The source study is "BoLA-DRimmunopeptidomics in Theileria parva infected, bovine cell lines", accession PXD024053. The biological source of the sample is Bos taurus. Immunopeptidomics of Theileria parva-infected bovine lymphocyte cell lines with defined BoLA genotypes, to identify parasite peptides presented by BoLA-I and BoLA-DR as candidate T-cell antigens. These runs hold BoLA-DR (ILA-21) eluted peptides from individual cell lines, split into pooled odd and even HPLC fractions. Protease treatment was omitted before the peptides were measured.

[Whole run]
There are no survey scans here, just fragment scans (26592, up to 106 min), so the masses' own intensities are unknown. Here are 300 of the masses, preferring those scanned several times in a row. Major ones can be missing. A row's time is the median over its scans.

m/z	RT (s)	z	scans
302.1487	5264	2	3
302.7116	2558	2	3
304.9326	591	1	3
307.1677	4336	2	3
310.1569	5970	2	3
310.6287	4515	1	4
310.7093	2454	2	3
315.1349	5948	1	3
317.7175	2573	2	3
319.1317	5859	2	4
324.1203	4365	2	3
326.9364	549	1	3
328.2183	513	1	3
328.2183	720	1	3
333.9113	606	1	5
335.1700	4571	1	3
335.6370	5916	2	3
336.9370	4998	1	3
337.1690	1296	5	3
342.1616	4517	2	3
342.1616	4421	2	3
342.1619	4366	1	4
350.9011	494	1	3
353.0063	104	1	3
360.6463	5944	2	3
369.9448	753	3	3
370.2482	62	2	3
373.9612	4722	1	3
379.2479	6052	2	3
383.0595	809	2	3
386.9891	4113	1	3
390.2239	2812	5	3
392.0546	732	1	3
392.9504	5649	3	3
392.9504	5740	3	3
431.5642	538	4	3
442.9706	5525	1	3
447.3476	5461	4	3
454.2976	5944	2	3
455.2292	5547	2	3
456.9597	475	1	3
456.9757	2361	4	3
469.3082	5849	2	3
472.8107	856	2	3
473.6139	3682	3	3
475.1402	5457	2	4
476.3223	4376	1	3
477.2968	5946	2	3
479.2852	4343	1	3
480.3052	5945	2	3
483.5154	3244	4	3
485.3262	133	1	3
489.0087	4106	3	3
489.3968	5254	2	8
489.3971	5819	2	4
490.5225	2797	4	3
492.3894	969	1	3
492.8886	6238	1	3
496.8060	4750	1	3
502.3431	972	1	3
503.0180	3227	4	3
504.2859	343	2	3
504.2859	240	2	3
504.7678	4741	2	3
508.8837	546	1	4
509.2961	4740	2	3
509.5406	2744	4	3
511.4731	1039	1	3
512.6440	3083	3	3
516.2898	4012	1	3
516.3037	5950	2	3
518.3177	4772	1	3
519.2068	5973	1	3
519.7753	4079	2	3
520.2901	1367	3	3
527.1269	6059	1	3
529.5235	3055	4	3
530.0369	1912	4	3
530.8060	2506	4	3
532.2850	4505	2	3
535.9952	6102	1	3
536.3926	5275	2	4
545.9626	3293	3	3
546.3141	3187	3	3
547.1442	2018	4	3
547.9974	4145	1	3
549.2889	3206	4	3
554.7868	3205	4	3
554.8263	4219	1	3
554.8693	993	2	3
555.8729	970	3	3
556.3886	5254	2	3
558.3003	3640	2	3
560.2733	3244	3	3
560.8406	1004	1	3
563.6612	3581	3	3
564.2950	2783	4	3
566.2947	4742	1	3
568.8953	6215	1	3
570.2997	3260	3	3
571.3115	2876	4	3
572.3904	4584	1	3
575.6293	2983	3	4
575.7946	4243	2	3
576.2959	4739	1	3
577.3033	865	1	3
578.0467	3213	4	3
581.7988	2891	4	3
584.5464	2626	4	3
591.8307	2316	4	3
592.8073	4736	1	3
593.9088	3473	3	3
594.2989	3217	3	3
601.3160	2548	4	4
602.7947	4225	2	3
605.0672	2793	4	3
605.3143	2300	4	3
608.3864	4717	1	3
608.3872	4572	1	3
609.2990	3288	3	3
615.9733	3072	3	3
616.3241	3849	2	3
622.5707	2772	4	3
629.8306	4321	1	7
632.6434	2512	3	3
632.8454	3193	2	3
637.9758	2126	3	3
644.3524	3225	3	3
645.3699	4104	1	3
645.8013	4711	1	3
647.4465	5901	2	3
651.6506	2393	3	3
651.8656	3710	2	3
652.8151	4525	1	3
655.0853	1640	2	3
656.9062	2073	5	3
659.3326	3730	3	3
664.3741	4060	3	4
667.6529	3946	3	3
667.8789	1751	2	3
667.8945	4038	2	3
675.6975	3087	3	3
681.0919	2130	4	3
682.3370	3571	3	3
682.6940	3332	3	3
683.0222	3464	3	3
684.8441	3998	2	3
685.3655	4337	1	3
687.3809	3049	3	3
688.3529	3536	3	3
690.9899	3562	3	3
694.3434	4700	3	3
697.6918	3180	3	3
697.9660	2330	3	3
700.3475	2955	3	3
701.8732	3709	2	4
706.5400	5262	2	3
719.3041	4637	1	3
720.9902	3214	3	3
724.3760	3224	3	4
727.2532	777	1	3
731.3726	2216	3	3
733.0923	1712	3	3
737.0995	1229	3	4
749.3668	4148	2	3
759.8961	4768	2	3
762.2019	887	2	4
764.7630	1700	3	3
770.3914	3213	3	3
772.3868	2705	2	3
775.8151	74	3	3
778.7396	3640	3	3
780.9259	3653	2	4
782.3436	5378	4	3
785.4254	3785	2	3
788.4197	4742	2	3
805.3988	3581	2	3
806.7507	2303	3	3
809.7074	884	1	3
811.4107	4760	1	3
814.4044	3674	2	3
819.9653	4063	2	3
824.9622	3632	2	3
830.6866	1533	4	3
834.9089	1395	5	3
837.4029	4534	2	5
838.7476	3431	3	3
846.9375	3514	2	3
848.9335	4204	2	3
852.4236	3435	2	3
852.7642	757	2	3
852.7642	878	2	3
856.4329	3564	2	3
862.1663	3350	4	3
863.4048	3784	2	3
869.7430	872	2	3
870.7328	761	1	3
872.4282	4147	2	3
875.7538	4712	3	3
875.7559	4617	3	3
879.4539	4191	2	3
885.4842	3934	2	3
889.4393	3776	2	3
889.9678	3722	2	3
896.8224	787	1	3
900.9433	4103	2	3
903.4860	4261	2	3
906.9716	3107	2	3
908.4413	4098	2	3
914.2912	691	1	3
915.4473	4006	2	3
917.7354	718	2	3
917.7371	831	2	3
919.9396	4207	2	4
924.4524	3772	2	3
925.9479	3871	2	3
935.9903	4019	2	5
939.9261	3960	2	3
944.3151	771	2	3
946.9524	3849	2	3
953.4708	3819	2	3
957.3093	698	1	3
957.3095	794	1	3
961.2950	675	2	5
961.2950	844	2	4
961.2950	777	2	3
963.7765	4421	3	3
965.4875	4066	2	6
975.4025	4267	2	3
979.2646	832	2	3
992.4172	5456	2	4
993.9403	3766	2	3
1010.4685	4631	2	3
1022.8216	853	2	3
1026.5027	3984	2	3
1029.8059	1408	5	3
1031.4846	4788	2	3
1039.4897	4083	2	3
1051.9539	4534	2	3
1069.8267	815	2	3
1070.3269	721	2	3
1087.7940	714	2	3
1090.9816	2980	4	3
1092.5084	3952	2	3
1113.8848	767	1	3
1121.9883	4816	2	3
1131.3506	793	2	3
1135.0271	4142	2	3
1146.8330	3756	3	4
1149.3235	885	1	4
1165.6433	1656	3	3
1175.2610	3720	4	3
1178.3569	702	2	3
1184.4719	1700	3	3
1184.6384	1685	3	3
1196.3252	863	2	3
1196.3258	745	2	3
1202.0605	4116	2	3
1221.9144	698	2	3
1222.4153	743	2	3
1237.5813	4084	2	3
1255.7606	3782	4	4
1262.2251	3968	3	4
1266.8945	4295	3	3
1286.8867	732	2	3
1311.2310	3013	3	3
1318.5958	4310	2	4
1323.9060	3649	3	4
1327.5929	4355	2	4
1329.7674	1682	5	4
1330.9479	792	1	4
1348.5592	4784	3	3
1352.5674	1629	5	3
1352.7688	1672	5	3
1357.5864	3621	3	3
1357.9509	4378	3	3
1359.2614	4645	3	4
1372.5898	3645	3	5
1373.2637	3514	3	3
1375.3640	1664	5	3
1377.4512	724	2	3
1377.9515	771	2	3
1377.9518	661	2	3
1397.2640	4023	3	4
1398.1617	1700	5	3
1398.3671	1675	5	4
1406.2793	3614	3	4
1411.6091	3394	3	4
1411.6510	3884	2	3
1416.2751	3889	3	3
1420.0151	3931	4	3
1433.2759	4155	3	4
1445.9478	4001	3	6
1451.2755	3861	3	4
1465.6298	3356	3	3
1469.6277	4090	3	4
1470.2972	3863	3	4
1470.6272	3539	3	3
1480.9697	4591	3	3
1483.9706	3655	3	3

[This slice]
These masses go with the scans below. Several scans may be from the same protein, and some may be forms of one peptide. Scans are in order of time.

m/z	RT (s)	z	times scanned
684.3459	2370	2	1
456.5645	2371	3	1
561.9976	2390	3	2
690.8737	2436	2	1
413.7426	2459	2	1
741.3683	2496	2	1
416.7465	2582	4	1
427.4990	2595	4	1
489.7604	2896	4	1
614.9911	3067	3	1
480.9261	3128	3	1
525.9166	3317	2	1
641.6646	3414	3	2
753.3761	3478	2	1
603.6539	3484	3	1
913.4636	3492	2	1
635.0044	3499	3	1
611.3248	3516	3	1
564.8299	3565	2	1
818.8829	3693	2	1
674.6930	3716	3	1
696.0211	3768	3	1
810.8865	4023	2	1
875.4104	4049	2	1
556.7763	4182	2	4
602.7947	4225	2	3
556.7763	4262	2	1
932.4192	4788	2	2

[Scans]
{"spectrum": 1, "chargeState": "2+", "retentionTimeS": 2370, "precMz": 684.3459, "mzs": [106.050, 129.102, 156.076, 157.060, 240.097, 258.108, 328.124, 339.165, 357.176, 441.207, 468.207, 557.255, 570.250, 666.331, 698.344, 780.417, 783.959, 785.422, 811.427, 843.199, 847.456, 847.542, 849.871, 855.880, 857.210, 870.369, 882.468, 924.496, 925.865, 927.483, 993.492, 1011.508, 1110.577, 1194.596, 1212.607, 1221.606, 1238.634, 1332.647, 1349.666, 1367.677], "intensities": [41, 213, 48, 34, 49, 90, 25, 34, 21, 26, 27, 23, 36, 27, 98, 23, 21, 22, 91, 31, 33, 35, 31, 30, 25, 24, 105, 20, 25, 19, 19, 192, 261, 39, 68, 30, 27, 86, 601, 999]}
Identified fragments:
156.076: y1+
240.097: b2-H2O+
258.108: b2+
328.124: y3+
339.165: b3-H2O+
357.176: b3+
441.207: y4+
468.207: b4-H2O+
557.255: b5+
570.250: y5+
698.344: y6+
780.417: b7-H2O+
811.427: y7+
882.468: y8+
927.483: b8+
993.492: y9-H2O+
1011.508: y9+
1110.577: y10+
1194.596: b11-H2O+
1212.607: b11+
1221.606: y11-NH3+
1238.634: y11+
1367.677: parent+
Candidates:
1. EQVEAIKELGDH (0.99)
Source protein: Ferritin heavy chain (FTH1, O46414)

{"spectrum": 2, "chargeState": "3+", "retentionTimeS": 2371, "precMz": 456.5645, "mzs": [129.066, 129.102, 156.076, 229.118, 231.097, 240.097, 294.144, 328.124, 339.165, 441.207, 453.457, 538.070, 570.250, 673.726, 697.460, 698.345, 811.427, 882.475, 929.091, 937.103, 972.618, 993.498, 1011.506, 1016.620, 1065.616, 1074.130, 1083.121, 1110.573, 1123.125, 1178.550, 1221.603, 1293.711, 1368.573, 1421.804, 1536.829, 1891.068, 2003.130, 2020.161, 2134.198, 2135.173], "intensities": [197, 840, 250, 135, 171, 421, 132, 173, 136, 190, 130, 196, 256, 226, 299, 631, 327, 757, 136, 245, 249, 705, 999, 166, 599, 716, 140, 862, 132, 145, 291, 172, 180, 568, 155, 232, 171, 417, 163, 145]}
Same neutral mass as scan 1, in a different charge state and at about the same time. Recurring here: scan 1's y1+, y3+, y4+, y5+, y6+, y7+, y9+ and y10+.
Identified fragments:
156.076: y1+
229.118: int. VE
240.097: b2-H2O+
328.124: y3+
339.165: b3-H2O+
441.207: y4+
570.250: y5+
698.345: y6+
811.427: y7+
993.498: y9-H2O+
1011.506: y9+
1110.573: y10+
1221.603: y11-NH3+
Candidates:
1. EQVEAIKELGDH (0.99)
Source protein: Ferritin heavy chain (FTH1, O46414)

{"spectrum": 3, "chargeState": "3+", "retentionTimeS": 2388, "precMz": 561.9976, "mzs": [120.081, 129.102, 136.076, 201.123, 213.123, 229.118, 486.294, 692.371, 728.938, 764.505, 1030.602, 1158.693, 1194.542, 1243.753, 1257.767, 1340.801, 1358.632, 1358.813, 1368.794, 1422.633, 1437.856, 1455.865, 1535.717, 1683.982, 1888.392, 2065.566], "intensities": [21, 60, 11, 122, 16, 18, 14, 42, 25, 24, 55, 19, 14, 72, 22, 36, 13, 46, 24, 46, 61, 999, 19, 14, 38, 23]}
Identified fragments:
201.123: a2+
213.123: y2+
229.118: b2+
692.371: y6+
1030.602: y9+
1158.693: y10+
1257.767: y11+
1340.801: y12-H2O+
1358.813: y12+
1437.856: y13-H2O+
1455.865: y13+
1683.982: parent+
Candidates:
1. DIPTVKPLKPRPEPP (0.99)
Source protein: Zinc finger C2HC domain-containing protein 1A (ZC2HC1A, A4FUE7)

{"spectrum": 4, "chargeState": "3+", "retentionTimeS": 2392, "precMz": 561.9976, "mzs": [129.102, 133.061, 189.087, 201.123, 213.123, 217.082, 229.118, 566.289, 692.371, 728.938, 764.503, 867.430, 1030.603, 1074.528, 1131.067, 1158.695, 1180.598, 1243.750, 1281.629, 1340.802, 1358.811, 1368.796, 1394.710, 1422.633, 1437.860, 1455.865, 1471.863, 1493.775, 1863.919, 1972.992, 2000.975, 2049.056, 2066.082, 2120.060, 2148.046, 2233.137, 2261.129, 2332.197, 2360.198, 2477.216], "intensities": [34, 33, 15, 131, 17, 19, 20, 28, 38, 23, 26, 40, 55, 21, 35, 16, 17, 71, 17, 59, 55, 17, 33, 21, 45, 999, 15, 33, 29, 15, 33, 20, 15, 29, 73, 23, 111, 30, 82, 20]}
The same precursor as scan 3 and at about the same time. Shared peaks include scan 3's b2+, y2+, y6+, y9+, y10+, y12+ and y13+.
Identified fragments:
201.123: a2+
213.123: y2+
229.118: b2+
692.371: y6+
1030.603: y9+
1158.695: y10+
1340.802: y12-H2O+
1358.811: y12+
1437.860: y13-H2O+
1455.865: y13+
1471.863: b13+
Candidates:
1. DIPTVKPLKPRPEPP (0.90)
Source protein: Zinc finger C2HC domain-containing protein 1A (ZC2HC1A, A4FUE7)

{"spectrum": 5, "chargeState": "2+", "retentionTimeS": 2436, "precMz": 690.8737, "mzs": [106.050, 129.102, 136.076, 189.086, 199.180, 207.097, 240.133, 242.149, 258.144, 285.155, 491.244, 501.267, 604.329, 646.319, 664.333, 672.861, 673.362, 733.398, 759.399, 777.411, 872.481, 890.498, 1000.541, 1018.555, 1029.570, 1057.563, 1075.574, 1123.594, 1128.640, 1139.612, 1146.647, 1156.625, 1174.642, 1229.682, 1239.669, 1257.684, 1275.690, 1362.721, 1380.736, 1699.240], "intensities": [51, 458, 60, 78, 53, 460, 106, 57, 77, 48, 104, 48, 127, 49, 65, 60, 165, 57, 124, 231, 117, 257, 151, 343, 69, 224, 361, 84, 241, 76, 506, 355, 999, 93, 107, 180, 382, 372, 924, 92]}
Identified fragments:
106.050: y1+
136.076: Y immonium
189.086: y2-H2O+
207.097: y2+
240.133: b2-H2O+
242.149: int. LQ
258.144: b2+
285.155: int. QGV
491.244: y5+
501.267: b4+
604.329: y6+
646.319: b5-H2O+
664.333: b5+
759.399: b6-H2O+
777.411: b6+
872.481: b7-H2O+
890.498: b7+
1000.541: b8-H2O+
1018.555: b8+
1057.563: b9-H2O+
1075.574: b9+
1123.594: y10+
1146.647: a10+
1156.625: b10-H2O+
1174.642: b10+
1257.684: b11-H2O+
1275.690: b11+
1380.736: parent+
Candidates:
1. EKDKYILQGVTS (0.99)
Source protein: Plasminogen (PLG, P06868)

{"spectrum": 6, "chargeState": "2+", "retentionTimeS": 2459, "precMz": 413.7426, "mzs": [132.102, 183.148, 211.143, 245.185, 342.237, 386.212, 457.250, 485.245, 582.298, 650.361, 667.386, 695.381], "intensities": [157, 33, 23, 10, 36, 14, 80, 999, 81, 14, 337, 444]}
Identified fragments:
132.102: y1+
183.148: int. PL-CO
211.143: int. PL
245.185: y2+
342.237: y3+
457.250: a5+
485.245: b5+
582.298: b6+
667.386: a7+
695.381: b7+
Candidates:
1. RGAEAPLL (0.55)
2. EARQPLL (0.30)
Different peptides fit this precursor.
Source protein: Tyrosine-protein kinase (JAK2, A0AAA9SXH6), if the peptide is right

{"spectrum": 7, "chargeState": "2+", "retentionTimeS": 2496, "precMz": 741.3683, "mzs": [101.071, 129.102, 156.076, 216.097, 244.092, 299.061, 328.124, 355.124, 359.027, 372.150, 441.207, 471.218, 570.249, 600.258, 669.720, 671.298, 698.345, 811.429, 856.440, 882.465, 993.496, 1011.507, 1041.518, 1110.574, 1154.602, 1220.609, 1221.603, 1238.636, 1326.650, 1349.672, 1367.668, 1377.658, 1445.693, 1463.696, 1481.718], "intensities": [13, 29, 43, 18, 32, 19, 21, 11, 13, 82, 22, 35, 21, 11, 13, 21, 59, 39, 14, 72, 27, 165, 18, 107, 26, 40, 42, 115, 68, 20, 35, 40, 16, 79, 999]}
Compared with scan 1, this peptide measures about 114.04 Da heavier. Shared peaks include scan 1's y4+, y5+, y6+, y7+, y8+, y9+, y10+ and y11+. Shifted by that mass: scan 1's b2+ to 372.150 (b3+ here), b3+ to 471.218 (b4+ here), b5+ to 671.298 (b6+ here), b8+ to 1041.518 (b9+ here), b11+ to 1326.650 (b12+ here).
Identified fragments:
101.071: Q immonium
156.076: y1+
216.097: a2+
244.092: b2+
328.124: y3+
355.124: b3-NH3+
372.150: b3+
441.207: y4+
471.218: b4+
570.249: y5+
600.258: b5+
671.298: b6+
698.345: y6+
811.429: y7+
882.465: y8+
993.496: y9-H2O+
1011.507: y9+
1041.518: b9+
1110.574: y10+
1154.602: b10+
1221.603: y11-NH3+
1238.636: y11+
1326.650: b12+
1349.672: y12-H2O+
1367.668: y12+
1481.718: parent+
Candidates:
1. NEQVEAIKELGDH (0.99)
Source protein: Ferritin heavy chain (FTH1, O46414)

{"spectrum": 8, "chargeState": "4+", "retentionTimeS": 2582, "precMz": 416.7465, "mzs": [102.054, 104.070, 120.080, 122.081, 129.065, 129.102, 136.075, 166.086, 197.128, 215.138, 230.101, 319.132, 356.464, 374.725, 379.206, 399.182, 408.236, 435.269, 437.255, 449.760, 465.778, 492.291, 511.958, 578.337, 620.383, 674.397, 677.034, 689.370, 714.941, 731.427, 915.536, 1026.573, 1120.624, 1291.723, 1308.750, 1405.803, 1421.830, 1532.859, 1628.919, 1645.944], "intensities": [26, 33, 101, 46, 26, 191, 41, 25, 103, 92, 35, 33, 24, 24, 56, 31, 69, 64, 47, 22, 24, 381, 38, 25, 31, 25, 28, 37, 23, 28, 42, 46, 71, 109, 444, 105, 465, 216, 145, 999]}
Identified fragments:
102.054: a1+
120.080: F immonium
215.138: a2+
374.725: y6++
435.269: y3+
449.760: b7-H2O++
492.291: y4+
620.383: y5+
1026.573: b8-H2O+
1291.723: y10-NH3+
1308.750: y10+
1421.830: y11+
1532.859: b12+
Candidates:
1. EIIKRFEQKGFRL (0.99)
Source protein: Nucleoside diphosphate kinase B (NME2, Q3T0Q4) (or a close relative)

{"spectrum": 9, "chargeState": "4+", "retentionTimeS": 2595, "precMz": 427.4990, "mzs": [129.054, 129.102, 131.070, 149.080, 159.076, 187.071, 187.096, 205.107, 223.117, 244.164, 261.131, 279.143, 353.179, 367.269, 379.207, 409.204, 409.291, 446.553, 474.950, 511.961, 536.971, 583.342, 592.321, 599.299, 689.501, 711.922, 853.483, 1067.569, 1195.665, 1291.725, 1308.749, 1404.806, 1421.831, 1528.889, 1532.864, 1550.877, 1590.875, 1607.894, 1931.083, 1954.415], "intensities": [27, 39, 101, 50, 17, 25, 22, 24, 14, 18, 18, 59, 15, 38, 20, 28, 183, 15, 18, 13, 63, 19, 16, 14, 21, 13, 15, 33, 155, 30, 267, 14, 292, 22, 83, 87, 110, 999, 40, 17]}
Identified fragments:
129.102: a2+
159.076: int. GE-CO
187.071: int. GE
379.207: y3+
592.321: b10-NH3++
1067.569: y8+
1195.665: y9+
1291.725: y10-NH3+
1308.749: y10+
1404.806: y11-NH3+
1421.831: y11+
1532.864: b13+
1550.877: y12+
1590.875: y13-NH3+
1607.894: y13+
Candidates:
1. VGEIIKRFEQKGFR (0.99)
Source protein: Nucleoside diphosphate kinase B (NME2, Q3T0Q4)

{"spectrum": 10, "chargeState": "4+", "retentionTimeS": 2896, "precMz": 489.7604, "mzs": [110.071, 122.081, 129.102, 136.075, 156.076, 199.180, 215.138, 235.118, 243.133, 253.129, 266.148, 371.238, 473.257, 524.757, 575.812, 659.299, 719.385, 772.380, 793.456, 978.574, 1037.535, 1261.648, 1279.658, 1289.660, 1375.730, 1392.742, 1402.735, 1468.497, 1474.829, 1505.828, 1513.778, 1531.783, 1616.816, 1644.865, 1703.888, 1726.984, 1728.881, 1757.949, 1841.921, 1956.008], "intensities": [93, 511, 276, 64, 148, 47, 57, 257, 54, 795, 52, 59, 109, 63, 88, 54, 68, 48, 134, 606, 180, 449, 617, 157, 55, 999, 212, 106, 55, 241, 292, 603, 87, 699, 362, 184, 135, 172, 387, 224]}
Identified fragments:
110.071: H immonium
156.076: y1+
235.118: y2-H2O+
253.129: y2+
1289.660: y11+
1402.735: y12+
1474.829: b13+
1513.778: y13-H2O+
1531.783: y13+
1644.865: y14+
1703.888: b15+
1757.949: y15+
1956.008: parent+
Candidates:
1. [Gln->pyro-Glu]-QSLLELHKLATEKNDPH (0.99)
Source protein: Ferritin heavy chain (FTH1, O46414)

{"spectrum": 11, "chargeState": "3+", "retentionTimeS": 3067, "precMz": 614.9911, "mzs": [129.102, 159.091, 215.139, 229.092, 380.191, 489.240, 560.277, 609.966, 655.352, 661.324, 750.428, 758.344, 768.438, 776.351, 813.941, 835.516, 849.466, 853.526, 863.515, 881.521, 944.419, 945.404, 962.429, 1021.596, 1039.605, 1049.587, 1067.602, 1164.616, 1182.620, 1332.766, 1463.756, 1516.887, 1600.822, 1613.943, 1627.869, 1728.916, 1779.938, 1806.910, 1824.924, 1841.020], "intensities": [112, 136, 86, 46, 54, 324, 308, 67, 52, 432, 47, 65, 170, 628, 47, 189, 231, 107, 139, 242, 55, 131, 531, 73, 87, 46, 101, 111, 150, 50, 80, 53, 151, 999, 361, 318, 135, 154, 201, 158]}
Identified fragments:
159.091: W immonium
215.139: a2+
380.191: b3+
489.240: y4+
560.277: y5+
655.352: b5+
661.324: y6+
750.428: b6-H2O+
758.344: y7-H2O+
768.438: b6+
776.351: y7+
853.526: a7+
863.515: b7-H2O+
881.521: b7+
944.419: y8-H2O+
945.404: y8-NH3+
962.429: y8+
1039.605: a8+
1049.587: b8-H2O+
1067.602: b8+
1164.616: b9-H2O+
1182.620: b9+
1463.756: y12+
1600.822: y13+
Candidates:
1. ELHKFLIWDTAGQER (0.99)
Source protein: RAB22A, member RAS oncogene family (RAB22A, F1MHP4)
Probably mixed in: NNPALEKLLPHIRGNVG, 3+, precursor 614.68. Ions: b2+ 229.092, y8+ 849.466, y12+ 1332.766, y14+ 1516.887, y15+ 1613.943

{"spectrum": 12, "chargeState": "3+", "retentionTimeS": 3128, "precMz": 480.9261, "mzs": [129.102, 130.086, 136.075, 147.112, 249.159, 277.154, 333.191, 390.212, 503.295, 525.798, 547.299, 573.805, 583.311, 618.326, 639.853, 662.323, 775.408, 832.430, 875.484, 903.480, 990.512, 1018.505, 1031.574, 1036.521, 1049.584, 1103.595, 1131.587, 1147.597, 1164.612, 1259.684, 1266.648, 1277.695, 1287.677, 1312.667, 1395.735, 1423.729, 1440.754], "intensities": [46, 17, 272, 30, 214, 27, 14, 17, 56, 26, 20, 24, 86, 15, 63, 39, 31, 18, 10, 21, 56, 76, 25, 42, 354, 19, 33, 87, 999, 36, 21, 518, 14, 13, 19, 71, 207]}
Identified fragments:
129.102: y1-H2O+
130.086: y1-NH3+
136.075: Y immonium
147.112: y1+
249.159: a2+
277.154: b2+
333.191: y2+
390.212: y3+
503.295: y4+
547.299: int. DFRK
573.805: y9-H2O++
618.326: y5+
1031.574: y8-H2O+
1049.584: y8+
1164.612: y9+
1259.684: y10-H2O+
1277.695: y10+
1440.754: parent+
Candidates:
1. YIDFRKDLGWK (0.60)
2. YIDFKRDLGWK (0.35)
Different peptides fit this precursor.
Source protein: Transforming growth factor beta-1 proprotein (TGFB1, P18341), if the peptide is right

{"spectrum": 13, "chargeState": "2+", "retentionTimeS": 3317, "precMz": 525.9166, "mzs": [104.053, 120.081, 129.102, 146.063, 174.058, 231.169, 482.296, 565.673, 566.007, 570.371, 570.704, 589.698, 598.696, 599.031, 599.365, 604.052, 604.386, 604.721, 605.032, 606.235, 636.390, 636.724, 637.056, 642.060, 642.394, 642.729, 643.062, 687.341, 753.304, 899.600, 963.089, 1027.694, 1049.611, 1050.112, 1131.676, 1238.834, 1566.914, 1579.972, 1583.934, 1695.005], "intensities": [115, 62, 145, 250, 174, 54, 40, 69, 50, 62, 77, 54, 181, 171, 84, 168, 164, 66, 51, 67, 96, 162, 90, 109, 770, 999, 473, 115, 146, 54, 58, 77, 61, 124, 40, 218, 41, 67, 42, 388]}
Identified fragments: none
Candidates: unknown

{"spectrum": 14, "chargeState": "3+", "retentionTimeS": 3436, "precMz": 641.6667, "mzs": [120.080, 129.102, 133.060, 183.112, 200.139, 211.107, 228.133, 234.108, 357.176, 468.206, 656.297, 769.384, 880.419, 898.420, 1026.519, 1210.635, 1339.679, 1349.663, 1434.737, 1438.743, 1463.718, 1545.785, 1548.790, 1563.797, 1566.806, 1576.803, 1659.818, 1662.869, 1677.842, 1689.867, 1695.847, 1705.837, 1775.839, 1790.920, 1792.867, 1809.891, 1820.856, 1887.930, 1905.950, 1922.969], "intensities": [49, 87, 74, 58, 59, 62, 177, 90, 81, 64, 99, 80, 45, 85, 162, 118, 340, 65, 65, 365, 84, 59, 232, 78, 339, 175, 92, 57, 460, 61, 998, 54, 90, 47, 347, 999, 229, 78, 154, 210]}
Identified fragments:
133.060: y1+
200.139: a2+
211.107: b2-NH3+
228.133: b2+
234.108: y2+
357.176: b3+
468.206: b4-NH3+
656.297: y6+
769.384: y7+
880.419: y8-H2O+
898.420: y8+
1026.519: y9+
1210.635: y11+
1339.679: y12+
1438.743: y13+
1548.790: y14-H2O+
1566.806: y14+
1576.803: b14+
1677.842: y15-H2O+
1689.867: b15+
1695.847: y15+
1790.920: b16+
1792.867: y16-NH3+
1809.891: y16+
1922.969: parent+
Candidates:
1. LNEQVEAIKELGDHITN (0.99)
Source protein: Ferritin heavy chain (FTH1, O46414)

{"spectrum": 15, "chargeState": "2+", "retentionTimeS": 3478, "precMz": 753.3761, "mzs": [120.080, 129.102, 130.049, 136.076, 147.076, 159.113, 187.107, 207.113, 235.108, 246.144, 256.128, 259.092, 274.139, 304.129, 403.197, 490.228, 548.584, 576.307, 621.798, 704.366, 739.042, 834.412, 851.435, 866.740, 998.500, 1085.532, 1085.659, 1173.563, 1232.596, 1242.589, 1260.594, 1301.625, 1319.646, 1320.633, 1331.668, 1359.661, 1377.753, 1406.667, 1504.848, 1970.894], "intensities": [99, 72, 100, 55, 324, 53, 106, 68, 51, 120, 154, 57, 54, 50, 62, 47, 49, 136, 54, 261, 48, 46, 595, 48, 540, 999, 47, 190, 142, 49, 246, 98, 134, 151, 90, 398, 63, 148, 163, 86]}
Identified fragments:
120.080: F immonium
130.049: y1-NH3+
147.076: y1+
159.113: a2+
187.107: b2+
207.113: int. SF-CO
235.108: int. SF
246.144: y2+
256.128: b3-H2O+
274.139: b3+
403.197: b4-H2O+
490.228: b5-H2O+
576.307: y5+
621.798: b11-H2O++
704.366: y6+
834.412: y7-NH3+
851.435: y7+
998.500: y8+
1085.532: y9+
1173.563: b10+
1232.596: y10+
1242.589: b11-H2O+
1260.594: b11+
1301.625: y11-H2O+
1331.668: a12+
1359.661: b12+
1406.667: y12+
Candidates:
1. VSSFSFFQRSSVQ (0.99)
Source protein: Synaptobrevin homolog YKT6 (YKT6, Q3T000)

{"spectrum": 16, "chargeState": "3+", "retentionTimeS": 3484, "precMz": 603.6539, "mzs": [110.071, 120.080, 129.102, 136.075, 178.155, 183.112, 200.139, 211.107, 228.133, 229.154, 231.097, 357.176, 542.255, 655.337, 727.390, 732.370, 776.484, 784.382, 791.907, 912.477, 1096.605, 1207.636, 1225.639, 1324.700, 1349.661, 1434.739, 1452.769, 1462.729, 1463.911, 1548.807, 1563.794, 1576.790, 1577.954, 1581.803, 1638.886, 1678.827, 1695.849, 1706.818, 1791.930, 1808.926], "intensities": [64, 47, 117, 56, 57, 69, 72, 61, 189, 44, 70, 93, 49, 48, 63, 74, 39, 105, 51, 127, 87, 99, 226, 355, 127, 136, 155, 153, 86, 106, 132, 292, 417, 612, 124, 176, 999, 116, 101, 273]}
Compared with scan 14, the neutral mass is about 114.04 Da lighter. The peaks in common include that scan's b2+, b3+ and b14+. Moved by the same mass: that scan's y6+ to 542.255 (y5+ here), y7+ to 655.337 (y6+ here), y9+ to 912.477 (y8+ here), y11+ to 1096.605 (y10+ here), y12+ to 1225.639 (y11+ here).
Identified fragments:
110.071: H immonium
200.139: a2+
211.107: b2-NH3+
228.133: b2+
357.176: b3+
542.255: y5+
655.337: y6+
784.382: b7+
912.477: y8+
1096.605: y10+
1207.636: y11-H2O+
1225.639: y11+
1324.700: b12+
1452.769: y13+
1563.794: y14-H2O+
1576.790: b14+
1581.803: y14+
1678.827: y15-NH3+
1695.849: y15+
1808.926: parent+
Candidates:
1. LNEQVEAIKELGDHIT (0.99)
Source protein: Ferritin heavy chain (FTH1, O46414)

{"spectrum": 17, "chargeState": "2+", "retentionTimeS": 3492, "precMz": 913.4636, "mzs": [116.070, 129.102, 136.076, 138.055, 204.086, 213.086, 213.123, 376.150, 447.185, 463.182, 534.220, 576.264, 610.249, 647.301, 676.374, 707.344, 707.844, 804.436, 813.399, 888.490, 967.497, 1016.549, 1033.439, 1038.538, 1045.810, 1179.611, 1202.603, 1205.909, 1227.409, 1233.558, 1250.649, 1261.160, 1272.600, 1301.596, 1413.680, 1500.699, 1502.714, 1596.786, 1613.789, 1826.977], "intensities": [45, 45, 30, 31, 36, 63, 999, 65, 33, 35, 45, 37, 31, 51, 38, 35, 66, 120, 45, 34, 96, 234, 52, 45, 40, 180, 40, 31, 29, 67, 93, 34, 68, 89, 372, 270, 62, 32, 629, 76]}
Identified fragments:
116.070: y1+
136.076: Y immonium
213.086: int. PD
213.123: y2+
376.150: int. PDY
447.185: int. PDYA
463.182: int. SPDY
576.264: b5+
610.249: int. PDYAY
647.301: b6+
813.399: y16++
888.490: y9+
1016.549: y11+
1179.611: y12+
1233.558: b12+
1250.649: y13+
1500.699: b15+
1613.789: b16+
Candidates:
1. ISPDYAYGATGHPGIIPP (0.99)
Source protein: Peptidyl-prolyl cis-trans isomerase FKBP1A (FKBP1A, P18203)

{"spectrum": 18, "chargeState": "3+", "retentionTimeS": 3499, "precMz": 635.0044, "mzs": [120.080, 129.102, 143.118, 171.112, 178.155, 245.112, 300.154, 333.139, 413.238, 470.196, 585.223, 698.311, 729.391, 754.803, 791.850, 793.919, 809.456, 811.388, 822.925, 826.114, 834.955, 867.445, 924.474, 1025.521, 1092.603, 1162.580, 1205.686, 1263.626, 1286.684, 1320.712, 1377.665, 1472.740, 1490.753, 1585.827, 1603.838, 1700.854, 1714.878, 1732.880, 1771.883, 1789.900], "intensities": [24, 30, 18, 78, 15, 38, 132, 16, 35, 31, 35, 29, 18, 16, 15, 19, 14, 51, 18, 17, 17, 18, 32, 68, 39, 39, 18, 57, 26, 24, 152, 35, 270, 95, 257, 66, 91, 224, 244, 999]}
Identified fragments:
143.118: a2+
171.112: b2+
300.154: b3+
333.139: y3+
413.238: b4+
470.196: y4+
585.223: y5+
698.311: y6+
811.388: y7+
924.474: y8+
1025.521: y9+
1092.603: b10+
1162.580: y10+
1205.686: b11+
1263.626: y11+
1377.665: y12+
1472.740: y13-H2O+
1490.753: y13+
1585.827: y14-H2O+
1603.838: y14+
1714.878: y15-H2O+
1732.880: y15+
1771.883: y16-H2O+
1789.900: y16+
Candidates:
1. IGEIINTHTLLLDHQDA (0.99)
Source protein: Ras GTPase-activating-like protein IQGAP1 (IQGAP1, A0A3Q1MIB0)

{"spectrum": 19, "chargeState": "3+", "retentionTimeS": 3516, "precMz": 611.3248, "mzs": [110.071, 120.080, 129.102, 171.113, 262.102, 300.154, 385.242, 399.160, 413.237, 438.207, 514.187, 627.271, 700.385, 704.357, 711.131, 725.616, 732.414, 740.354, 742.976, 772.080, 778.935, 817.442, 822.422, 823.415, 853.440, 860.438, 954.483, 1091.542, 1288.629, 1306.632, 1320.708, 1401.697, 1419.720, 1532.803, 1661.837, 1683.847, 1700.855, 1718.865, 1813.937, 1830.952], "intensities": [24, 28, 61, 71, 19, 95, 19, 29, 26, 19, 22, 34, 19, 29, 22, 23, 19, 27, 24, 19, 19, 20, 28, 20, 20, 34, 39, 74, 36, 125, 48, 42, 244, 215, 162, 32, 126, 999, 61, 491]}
Against scan 18, the neutral mass is about 71.04 Da lighter. The peaks in common include that scan's b2+, b3+ and b4+. Moved by the same mass: that scan's y3+ to 262.102 (y2+ here), y4+ to 399.160 (y3+ here), y5+ to 514.187 (y4+ here), y6+ to 627.271 (y5+ here), y7+ to 740.354 (y6+ here).
Identified fragments:
110.071: H immonium
171.113: b2+
262.102: y2+
300.154: b3+
385.242: a4+
399.160: y3+
413.237: b4+
514.187: y4+
627.271: y5+
740.354: y6+
822.422: y14-H2O++
853.440: y7+
954.483: y8+
1091.542: y9+
1288.629: y11-H2O+
1306.632: y11+
1401.697: y12-H2O+
1419.720: y12+
1532.803: y13+
1661.837: y14+
1700.855: y15-H2O+
1718.865: y15+
Candidates:
1. IGEIINTHTLLLDHQD (0.99)
Source protein: Ras GTPase-activating-like protein IQGAP1 (IQGAP1, A0A3Q1MIB0)

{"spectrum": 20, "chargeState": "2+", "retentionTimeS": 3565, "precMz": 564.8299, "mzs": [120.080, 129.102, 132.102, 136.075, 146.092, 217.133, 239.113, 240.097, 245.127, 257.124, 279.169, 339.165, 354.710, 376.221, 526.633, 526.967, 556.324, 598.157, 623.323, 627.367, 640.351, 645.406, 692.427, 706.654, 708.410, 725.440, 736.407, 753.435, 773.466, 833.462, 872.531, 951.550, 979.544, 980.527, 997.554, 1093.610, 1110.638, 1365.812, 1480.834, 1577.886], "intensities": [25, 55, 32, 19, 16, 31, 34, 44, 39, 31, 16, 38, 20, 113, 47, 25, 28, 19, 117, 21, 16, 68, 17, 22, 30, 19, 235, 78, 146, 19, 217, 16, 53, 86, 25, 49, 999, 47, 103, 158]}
Identified fragments:
120.080: F immonium
132.102: y1+
217.133: int. PF-CO
239.113: b2-H2O+
240.097: b2-NH3+
245.127: int. PF
257.124: b2+
279.169: y2+
339.165: b3-NH3+
376.221: y3+
623.323: b5-NH3+
640.351: b5+
645.406: y5+
725.440: a6+
736.407: b6-NH3+
753.435: b6+
773.466: y6+
833.462: b7-NH3+
872.531: y7+
979.544: b8-H2O+
980.527: b8-NH3+
997.554: b8+
Candidates:
1. QQVQRLPFL (0.99)
Source protein: Proteasome maturation protein (POMP, Q3SZV5)

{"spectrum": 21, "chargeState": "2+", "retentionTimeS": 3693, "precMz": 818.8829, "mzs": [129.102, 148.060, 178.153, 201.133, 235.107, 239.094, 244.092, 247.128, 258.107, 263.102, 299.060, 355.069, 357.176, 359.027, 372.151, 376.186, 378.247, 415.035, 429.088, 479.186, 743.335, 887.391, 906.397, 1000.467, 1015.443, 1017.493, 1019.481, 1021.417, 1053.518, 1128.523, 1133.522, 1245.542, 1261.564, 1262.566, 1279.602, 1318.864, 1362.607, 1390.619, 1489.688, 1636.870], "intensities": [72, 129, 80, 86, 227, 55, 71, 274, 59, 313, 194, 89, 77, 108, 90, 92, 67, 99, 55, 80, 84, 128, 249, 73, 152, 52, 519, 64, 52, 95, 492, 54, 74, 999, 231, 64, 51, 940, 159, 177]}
Identified fragments:
148.060: y1+
235.107: a2+
244.092: int. NE
247.128: y2+
258.107: int. EQ
263.102: b2+
357.176: y3-H2O+
372.151: int. NEQ
376.186: b3+
743.335: b6+
906.397: b7+
1019.481: b8+
1133.522: b9+
1245.542: b10-NH3+
1261.564: y10+
1262.566: b10+
1390.619: b11+
1489.688: b12+
Candidates:
1. DFIETHYLNEQVE (0.99)
Source protein: Ferritin heavy chain (FTH1, O46414)

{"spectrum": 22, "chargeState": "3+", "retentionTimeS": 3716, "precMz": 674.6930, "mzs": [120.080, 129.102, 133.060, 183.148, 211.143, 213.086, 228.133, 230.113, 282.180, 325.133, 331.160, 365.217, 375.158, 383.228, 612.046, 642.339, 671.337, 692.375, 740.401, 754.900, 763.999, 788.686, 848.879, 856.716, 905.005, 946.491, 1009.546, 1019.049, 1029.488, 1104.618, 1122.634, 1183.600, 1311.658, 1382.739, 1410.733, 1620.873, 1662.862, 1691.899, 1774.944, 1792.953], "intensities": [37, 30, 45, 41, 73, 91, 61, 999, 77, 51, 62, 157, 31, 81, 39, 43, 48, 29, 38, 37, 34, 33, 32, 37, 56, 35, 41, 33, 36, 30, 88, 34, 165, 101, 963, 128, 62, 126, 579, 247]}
Identified fragments:
120.080: F immonium
133.060: y1+
183.148: int. PL-CO
211.143: int. PL
213.086: y2-NH3+
228.133: b2+
230.113: y2+
282.180: int. PLA
331.160: y3+
383.228: int. PLAT
671.337: b6+
1311.658: b11+
1382.739: a12+
1410.733: b12+
1620.873: b14+
1691.899: b15+
1774.944: b16-H2O+
1792.953: b16+
Candidates:
1. INTDNIIKFDHVPLATPN (0.90)
Source protein: ATP binding cassette subfamily D member 3 (ABCD3, A0A3Q1LG95)

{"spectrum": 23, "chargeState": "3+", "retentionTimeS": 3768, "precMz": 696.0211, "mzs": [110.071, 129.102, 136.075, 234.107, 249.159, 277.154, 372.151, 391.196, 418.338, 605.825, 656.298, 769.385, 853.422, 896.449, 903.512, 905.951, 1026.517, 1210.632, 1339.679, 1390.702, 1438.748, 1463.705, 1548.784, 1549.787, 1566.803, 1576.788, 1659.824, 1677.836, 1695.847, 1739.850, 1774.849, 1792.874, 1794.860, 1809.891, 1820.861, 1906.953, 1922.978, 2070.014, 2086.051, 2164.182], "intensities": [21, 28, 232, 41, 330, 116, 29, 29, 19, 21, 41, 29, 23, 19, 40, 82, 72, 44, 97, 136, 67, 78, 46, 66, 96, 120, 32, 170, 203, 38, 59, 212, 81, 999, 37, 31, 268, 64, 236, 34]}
Against scan 14, the neutral mass is about 163.06 Da heavier. Recurring here: scan 14's y7+, y9+, y11+, y12+, y13+, y14+, y15+ and y16+. Shifted by that mass: that scan's b2+ to 391.196 (b3+ here), b14+ to 1739.850 (b15+ here).
Identified fragments:
110.071: H immonium
136.075: Y immonium
234.107: y2+
249.159: a2+
277.154: b2+
372.151: int. NEQ
391.196: b3+
605.825: y11++
656.298: y6+
769.385: y7+
896.449: y16-H2O++
1026.517: y9+
1210.632: y11+
1339.679: y12+
1438.748: y13+
1548.784: y14-H2O+
1549.787: y14-NH3+
1566.803: y14+
1677.836: y15-H2O+
1695.847: y15+
1739.850: b15+
1792.874: y16-NH3+
1809.891: y16+
1922.978: y17+
Candidates:
1. YLNEQVEAIKELGDHITN (0.99)
Source protein: Ferritin heavy chain (FTH1, O46414)

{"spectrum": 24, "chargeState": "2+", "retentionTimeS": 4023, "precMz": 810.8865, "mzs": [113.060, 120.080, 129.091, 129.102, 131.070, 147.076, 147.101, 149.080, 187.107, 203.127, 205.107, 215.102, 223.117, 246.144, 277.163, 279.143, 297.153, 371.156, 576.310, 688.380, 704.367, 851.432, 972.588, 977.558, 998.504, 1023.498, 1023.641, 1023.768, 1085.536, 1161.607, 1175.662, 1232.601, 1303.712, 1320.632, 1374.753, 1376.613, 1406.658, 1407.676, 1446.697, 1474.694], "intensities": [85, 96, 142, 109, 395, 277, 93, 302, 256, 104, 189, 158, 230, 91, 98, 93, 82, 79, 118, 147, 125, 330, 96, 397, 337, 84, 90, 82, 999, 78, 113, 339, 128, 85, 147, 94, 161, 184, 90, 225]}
Compared with scan 15, this peptide measures about 115.02 Da heavier. The peaks in common include scan 15's y2+, y5+, y6+, y7+, y8+, y9+, y10+ and y12+. Moved by the same mass: that scan's b12+ to 1474.694 (b13+ here).
Identified fragments:
120.080: F immonium
147.076: y1+
187.107: a2+
215.102: b2+
246.144: y2+
371.156: b4-H2O+
576.310: y5+
704.367: y6+
851.432: y7+
998.504: y8+
1085.536: y9+
1232.601: y10+
1406.658: y12+
1446.697: a13+
1474.694: b13+
Candidates:
1. DVSSFSFFQRSSVQ (0.99)
Source protein: Synaptobrevin homolog YKT6 (YKT6, Q3T000)

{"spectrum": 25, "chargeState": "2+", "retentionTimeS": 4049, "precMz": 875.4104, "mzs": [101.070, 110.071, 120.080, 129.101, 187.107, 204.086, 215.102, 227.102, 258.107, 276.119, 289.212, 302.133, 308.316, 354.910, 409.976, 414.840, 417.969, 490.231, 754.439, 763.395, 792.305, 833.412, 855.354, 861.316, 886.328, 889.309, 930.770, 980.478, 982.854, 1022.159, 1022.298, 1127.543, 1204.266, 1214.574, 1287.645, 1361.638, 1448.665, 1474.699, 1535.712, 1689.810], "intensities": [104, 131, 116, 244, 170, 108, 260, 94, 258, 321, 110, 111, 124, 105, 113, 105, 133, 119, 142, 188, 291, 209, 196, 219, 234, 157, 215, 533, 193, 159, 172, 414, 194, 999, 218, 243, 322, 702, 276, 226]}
Relative to scan 24, this peptide measures about 129.05 Da heavier. Shared peaks include scan 24's b2+ and b13+. Moved by the same mass: scan 24's y1+ to 276.119 (y2+ here), y6+ to 833.412 (y7+ here), y7+ to 980.478 (y8+ here), y8+ to 1127.543 (y9+ here), y9+ to 1214.574 (y10+ here).
Identified fragments:
101.070: Q immonium
120.080: F immonium
187.107: a2+
215.102: b2+
258.107: y2-H2O+
276.119: y2+
302.133: b3+
833.412: y7+
980.478: y8+
1127.543: y9+
1214.574: y10+
1361.638: y11+
1448.665: y12+
1474.699: b13+
1535.712: y13+
Candidates:
1. DVSSFSFFQRSSVQE (0.99)
Source protein: Synaptobrevin homolog YKT6 (YKT6, Q3T000)

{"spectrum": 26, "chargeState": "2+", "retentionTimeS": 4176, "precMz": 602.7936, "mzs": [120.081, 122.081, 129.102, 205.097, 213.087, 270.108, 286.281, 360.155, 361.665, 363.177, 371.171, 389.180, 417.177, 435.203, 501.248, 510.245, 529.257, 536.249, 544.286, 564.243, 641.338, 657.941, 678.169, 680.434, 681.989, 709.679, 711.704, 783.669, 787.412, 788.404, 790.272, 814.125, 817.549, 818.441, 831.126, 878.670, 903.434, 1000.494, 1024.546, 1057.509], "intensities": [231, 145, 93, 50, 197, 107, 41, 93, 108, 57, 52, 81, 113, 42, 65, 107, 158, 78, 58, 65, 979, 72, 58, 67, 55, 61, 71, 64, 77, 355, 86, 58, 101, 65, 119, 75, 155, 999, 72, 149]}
Identified fragments:
120.081: F immonium
205.097: b2+
213.087: int. PD
270.108: int. GPD
360.155: int. PDF
363.177: int. PGAH
389.180: a4+
417.177: b4+
510.245: int. PGAHF
529.257: y10++
536.249: a5+
544.286: y5+
564.243: b5+
641.338: y6+
788.404: y7+
903.434: y8+
1000.494: y9+
1057.509: y10+
Candidates:
1. FGPDFPGAHFL (0.98)
Source protein: Calcineurin-binding protein cabin-1 (CABIN1, G3X746)

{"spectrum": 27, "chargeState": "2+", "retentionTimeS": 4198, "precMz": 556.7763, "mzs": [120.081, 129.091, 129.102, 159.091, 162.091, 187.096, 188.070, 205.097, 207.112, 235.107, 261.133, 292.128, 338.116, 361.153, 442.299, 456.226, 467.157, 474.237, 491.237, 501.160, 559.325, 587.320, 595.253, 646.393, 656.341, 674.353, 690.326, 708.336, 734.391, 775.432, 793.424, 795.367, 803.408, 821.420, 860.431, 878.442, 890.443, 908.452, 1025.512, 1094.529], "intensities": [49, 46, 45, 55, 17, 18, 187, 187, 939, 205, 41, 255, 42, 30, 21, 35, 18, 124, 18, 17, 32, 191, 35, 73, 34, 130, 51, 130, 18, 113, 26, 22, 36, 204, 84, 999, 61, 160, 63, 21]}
Identified fragments:
120.081: F immonium
159.091: W immonium
205.097: y1+
207.112: a2+
235.107: b2+
292.128: y2+
338.116: b3+
361.153: int. CEK
442.299: int. KLLS
467.157: b4+
474.237: int. CEKL
595.253: b5+
646.393: y5+
690.326: b6-H2O+
708.336: b6+
775.432: y6+
793.424: a7+
803.408: b7-H2O+
821.420: b7+
860.431: y7-H2O+
878.442: y7+
890.443: b8-H2O+
908.452: b8+
1025.512: y8+
Candidates:
1. SFCEKLLSW (0.99)
Source protein: Proteasome assembly chaperone 2 (PSMG2, Q2NL24)

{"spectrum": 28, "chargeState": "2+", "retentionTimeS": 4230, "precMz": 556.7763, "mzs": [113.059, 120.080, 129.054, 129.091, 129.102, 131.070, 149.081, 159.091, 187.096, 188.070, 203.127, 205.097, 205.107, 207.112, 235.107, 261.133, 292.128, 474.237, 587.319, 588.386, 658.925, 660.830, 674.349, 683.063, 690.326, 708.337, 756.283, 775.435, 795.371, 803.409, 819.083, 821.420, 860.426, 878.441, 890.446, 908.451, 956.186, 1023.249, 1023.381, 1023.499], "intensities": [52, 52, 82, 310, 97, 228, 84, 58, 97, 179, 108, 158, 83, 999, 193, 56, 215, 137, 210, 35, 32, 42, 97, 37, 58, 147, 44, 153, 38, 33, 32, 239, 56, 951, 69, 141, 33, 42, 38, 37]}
The same precursor as scan 27. Shared peaks include scan 27's b2+, b6+, b7+, b8+, y1+, y2+, y6+ and y7+.
Identified fragments:
120.080: F immonium
159.091: W immonium
205.097: y1+
207.112: a2+
235.107: b2+
292.128: y2+
474.237: int. CEKL
690.326: b6-H2O+
708.337: b6+
775.435: y6+
803.409: b7-H2O+
821.420: b7+
860.426: y7-H2O+
878.441: y7+
890.446: b8-H2O+
908.451: b8+
Candidates:
1. SFCEKLLSW (0.95)
Source protein: Proteasome assembly chaperone 2 (PSMG2, Q2NL24)

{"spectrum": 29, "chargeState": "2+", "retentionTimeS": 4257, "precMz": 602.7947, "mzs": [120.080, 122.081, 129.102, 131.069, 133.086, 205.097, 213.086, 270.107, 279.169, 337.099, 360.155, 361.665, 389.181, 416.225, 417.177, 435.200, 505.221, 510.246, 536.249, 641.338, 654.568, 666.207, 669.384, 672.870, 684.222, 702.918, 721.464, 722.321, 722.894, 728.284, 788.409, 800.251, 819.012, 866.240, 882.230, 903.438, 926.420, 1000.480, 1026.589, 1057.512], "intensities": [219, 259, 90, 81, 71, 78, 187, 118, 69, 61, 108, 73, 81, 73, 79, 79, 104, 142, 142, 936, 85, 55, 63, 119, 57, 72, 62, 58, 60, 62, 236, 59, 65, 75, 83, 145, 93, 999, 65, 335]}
Same precursor as scan 26. Recurring here: scan 26's b2+, b4+, y6+, y7+, y8+, y9+ and y10+.
Identified fragments:
120.080: F immonium
205.097: b2+
213.086: int. PD
270.107: int. GPD
279.169: y2+
360.155: int. PDF
389.181: a4+
416.225: y3+
417.177: b4+
510.246: int. PGAHF
641.338: y6+
788.409: y7+
903.438: y8+
926.420: b9+
1000.480: y9+
1057.512: y10+
Candidates:
1. FGPDFPGAHFL (0.98)
Source protein: Calcineurin-binding protein cabin-1 (CABIN1, G3X746)

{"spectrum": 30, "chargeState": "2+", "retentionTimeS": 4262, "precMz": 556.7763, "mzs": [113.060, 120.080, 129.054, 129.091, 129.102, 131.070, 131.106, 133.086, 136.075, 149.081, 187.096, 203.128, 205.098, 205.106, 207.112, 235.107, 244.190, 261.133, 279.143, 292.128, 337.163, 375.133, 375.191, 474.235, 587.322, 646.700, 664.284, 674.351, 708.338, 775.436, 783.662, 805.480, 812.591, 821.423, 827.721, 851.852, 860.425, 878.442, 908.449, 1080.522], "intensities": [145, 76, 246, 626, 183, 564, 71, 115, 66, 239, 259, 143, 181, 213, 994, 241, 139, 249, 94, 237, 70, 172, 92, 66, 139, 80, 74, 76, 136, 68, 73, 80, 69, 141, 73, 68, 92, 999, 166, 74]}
Same precursor as scan 27. Recurring here: that scan's b2+, b6+, b7+, b8+, y1+, y2+, y6+ and y7+.
Identified fragments:
120.080: F immonium
205.098: y1+
207.112: a2+
235.107: b2+
292.128: y2+
474.235: int. CEKL
708.338: b6+
775.436: y6+
821.423: b7+
860.425: y7-H2O+
878.442: y7+
908.449: b8+
Candidates:
1. SFCEKLLSW (0.90)
Source protein: Proteasome assembly chaperone 2 (PSMG2, Q2NL24)

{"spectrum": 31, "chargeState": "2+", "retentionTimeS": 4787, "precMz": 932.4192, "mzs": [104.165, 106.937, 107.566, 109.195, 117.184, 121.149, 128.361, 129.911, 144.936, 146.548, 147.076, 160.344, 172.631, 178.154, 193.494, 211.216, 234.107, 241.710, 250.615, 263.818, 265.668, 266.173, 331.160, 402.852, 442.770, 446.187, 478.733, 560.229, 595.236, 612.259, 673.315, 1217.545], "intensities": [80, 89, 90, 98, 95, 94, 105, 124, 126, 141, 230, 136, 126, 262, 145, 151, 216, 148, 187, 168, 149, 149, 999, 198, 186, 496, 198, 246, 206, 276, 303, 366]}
Identified fragments:
147.076: y1+
234.107: y2+
331.160: y3+
446.187: y4+
560.229: y5+
612.259: b6-H2O+
673.315: y6+
Candidates:
1. GNDETIGFEDILNDPSQ (0.90)
Source protein: Proteasome maturation protein (POMP, Q3SZV5)

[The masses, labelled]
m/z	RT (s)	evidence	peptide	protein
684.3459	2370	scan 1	EQVEAIKELGDH	FTH1
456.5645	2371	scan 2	EQVEAIKELGDH	FTH1
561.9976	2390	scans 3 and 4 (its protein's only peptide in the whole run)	DIPTVKPLKPRPEPP	ZC2HC1A (rests on one peptide)
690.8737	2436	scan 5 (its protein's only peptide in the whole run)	EKDKYILQGVTS	PLG (rests on one peptide)
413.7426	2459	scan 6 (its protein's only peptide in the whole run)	RGAEAPLL (uncertain)	JAK2, if the peptide is right (rests on one peptide)
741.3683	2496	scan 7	NEQVEAIKELGDH	FTH1
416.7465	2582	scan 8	EIIKRFEQKGFRL	NME2 (or a close relative)
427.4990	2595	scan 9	VGEIIKRFEQKGFR	NME2
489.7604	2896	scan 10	[Gln->pyro-Glu]-QSLLELHKLATEKNDPH	FTH1
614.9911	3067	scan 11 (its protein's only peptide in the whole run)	ELHKFLIWDTAGQER	RAB22A (rests on one peptide)
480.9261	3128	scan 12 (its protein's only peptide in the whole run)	YIDFRKDLGWK (uncertain)	TGFB1, if the peptide is right (rests on one peptide)
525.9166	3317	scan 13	unknown	-
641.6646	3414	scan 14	LNEQVEAIKELGDHITN	FTH1
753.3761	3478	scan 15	VSSFSFFQRSSVQ	YKT6
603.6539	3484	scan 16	LNEQVEAIKELGDHIT	FTH1
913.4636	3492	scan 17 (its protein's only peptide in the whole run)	ISPDYAYGATGHPGIIPP	FKBP1A (rests on one peptide)
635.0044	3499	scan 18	IGEIINTHTLLLDHQDA	IQGAP1
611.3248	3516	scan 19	IGEIINTHTLLLDHQD	IQGAP1
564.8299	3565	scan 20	QQVQRLPFL	POMP
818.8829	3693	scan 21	DFIETHYLNEQVE	FTH1
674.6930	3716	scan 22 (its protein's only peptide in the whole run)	INTDNIIKFDHVPLATPN	ABCD3 (rests on one peptide)
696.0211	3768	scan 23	YLNEQVEAIKELGDHITN	FTH1
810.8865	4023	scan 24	DVSSFSFFQRSSVQ	YKT6
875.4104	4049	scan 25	DVSSFSFFQRSSVQE	YKT6
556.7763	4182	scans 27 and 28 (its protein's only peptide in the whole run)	SFCEKLLSW	PSMG2 (rests on one peptide)
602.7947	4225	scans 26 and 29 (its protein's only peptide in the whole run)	FGPDFPGAHFL	CABIN1 (rests on one peptide)
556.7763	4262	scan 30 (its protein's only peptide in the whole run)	SFCEKLLSW	PSMG2 (rests on one peptide)
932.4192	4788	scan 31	GNDETIGFEDILNDPSQ	POMP

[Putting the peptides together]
- Scans 1, 2, 7, 10, 14, 16, 21 and 23: 7 peptides of Ferritin heavy chain (FTH1, O46414). These scans cover residues 113-129 and 132-155 of its 181 residues.
- Scans 8 and 9: 2 peptides of Nucleoside diphosphate kinase B (NME2, Q3T0Q4). These scans cover residues 21-35 of its 152 residues. 1 of the peptides could also come from a close relative.
- Scans 15, 24 and 25: 3 peptides of Synaptobrevin homolog YKT6 (YKT6, Q3T000). These scans cover residues 24-38 of its 198 residues.
- Scans 18 and 19: 2 peptides of Ras GTPase-activating-like protein IQGAP1 (IQGAP1, A0A3Q1MIB0). These scans cover residues 1299-1315 of its 1657 residues.
- Scans 20 and 31: 2 peptides of Proteasome maturation protein (POMP, Q3SZV5). These scans cover residues 87-95 and 107-123 of its 141 residues.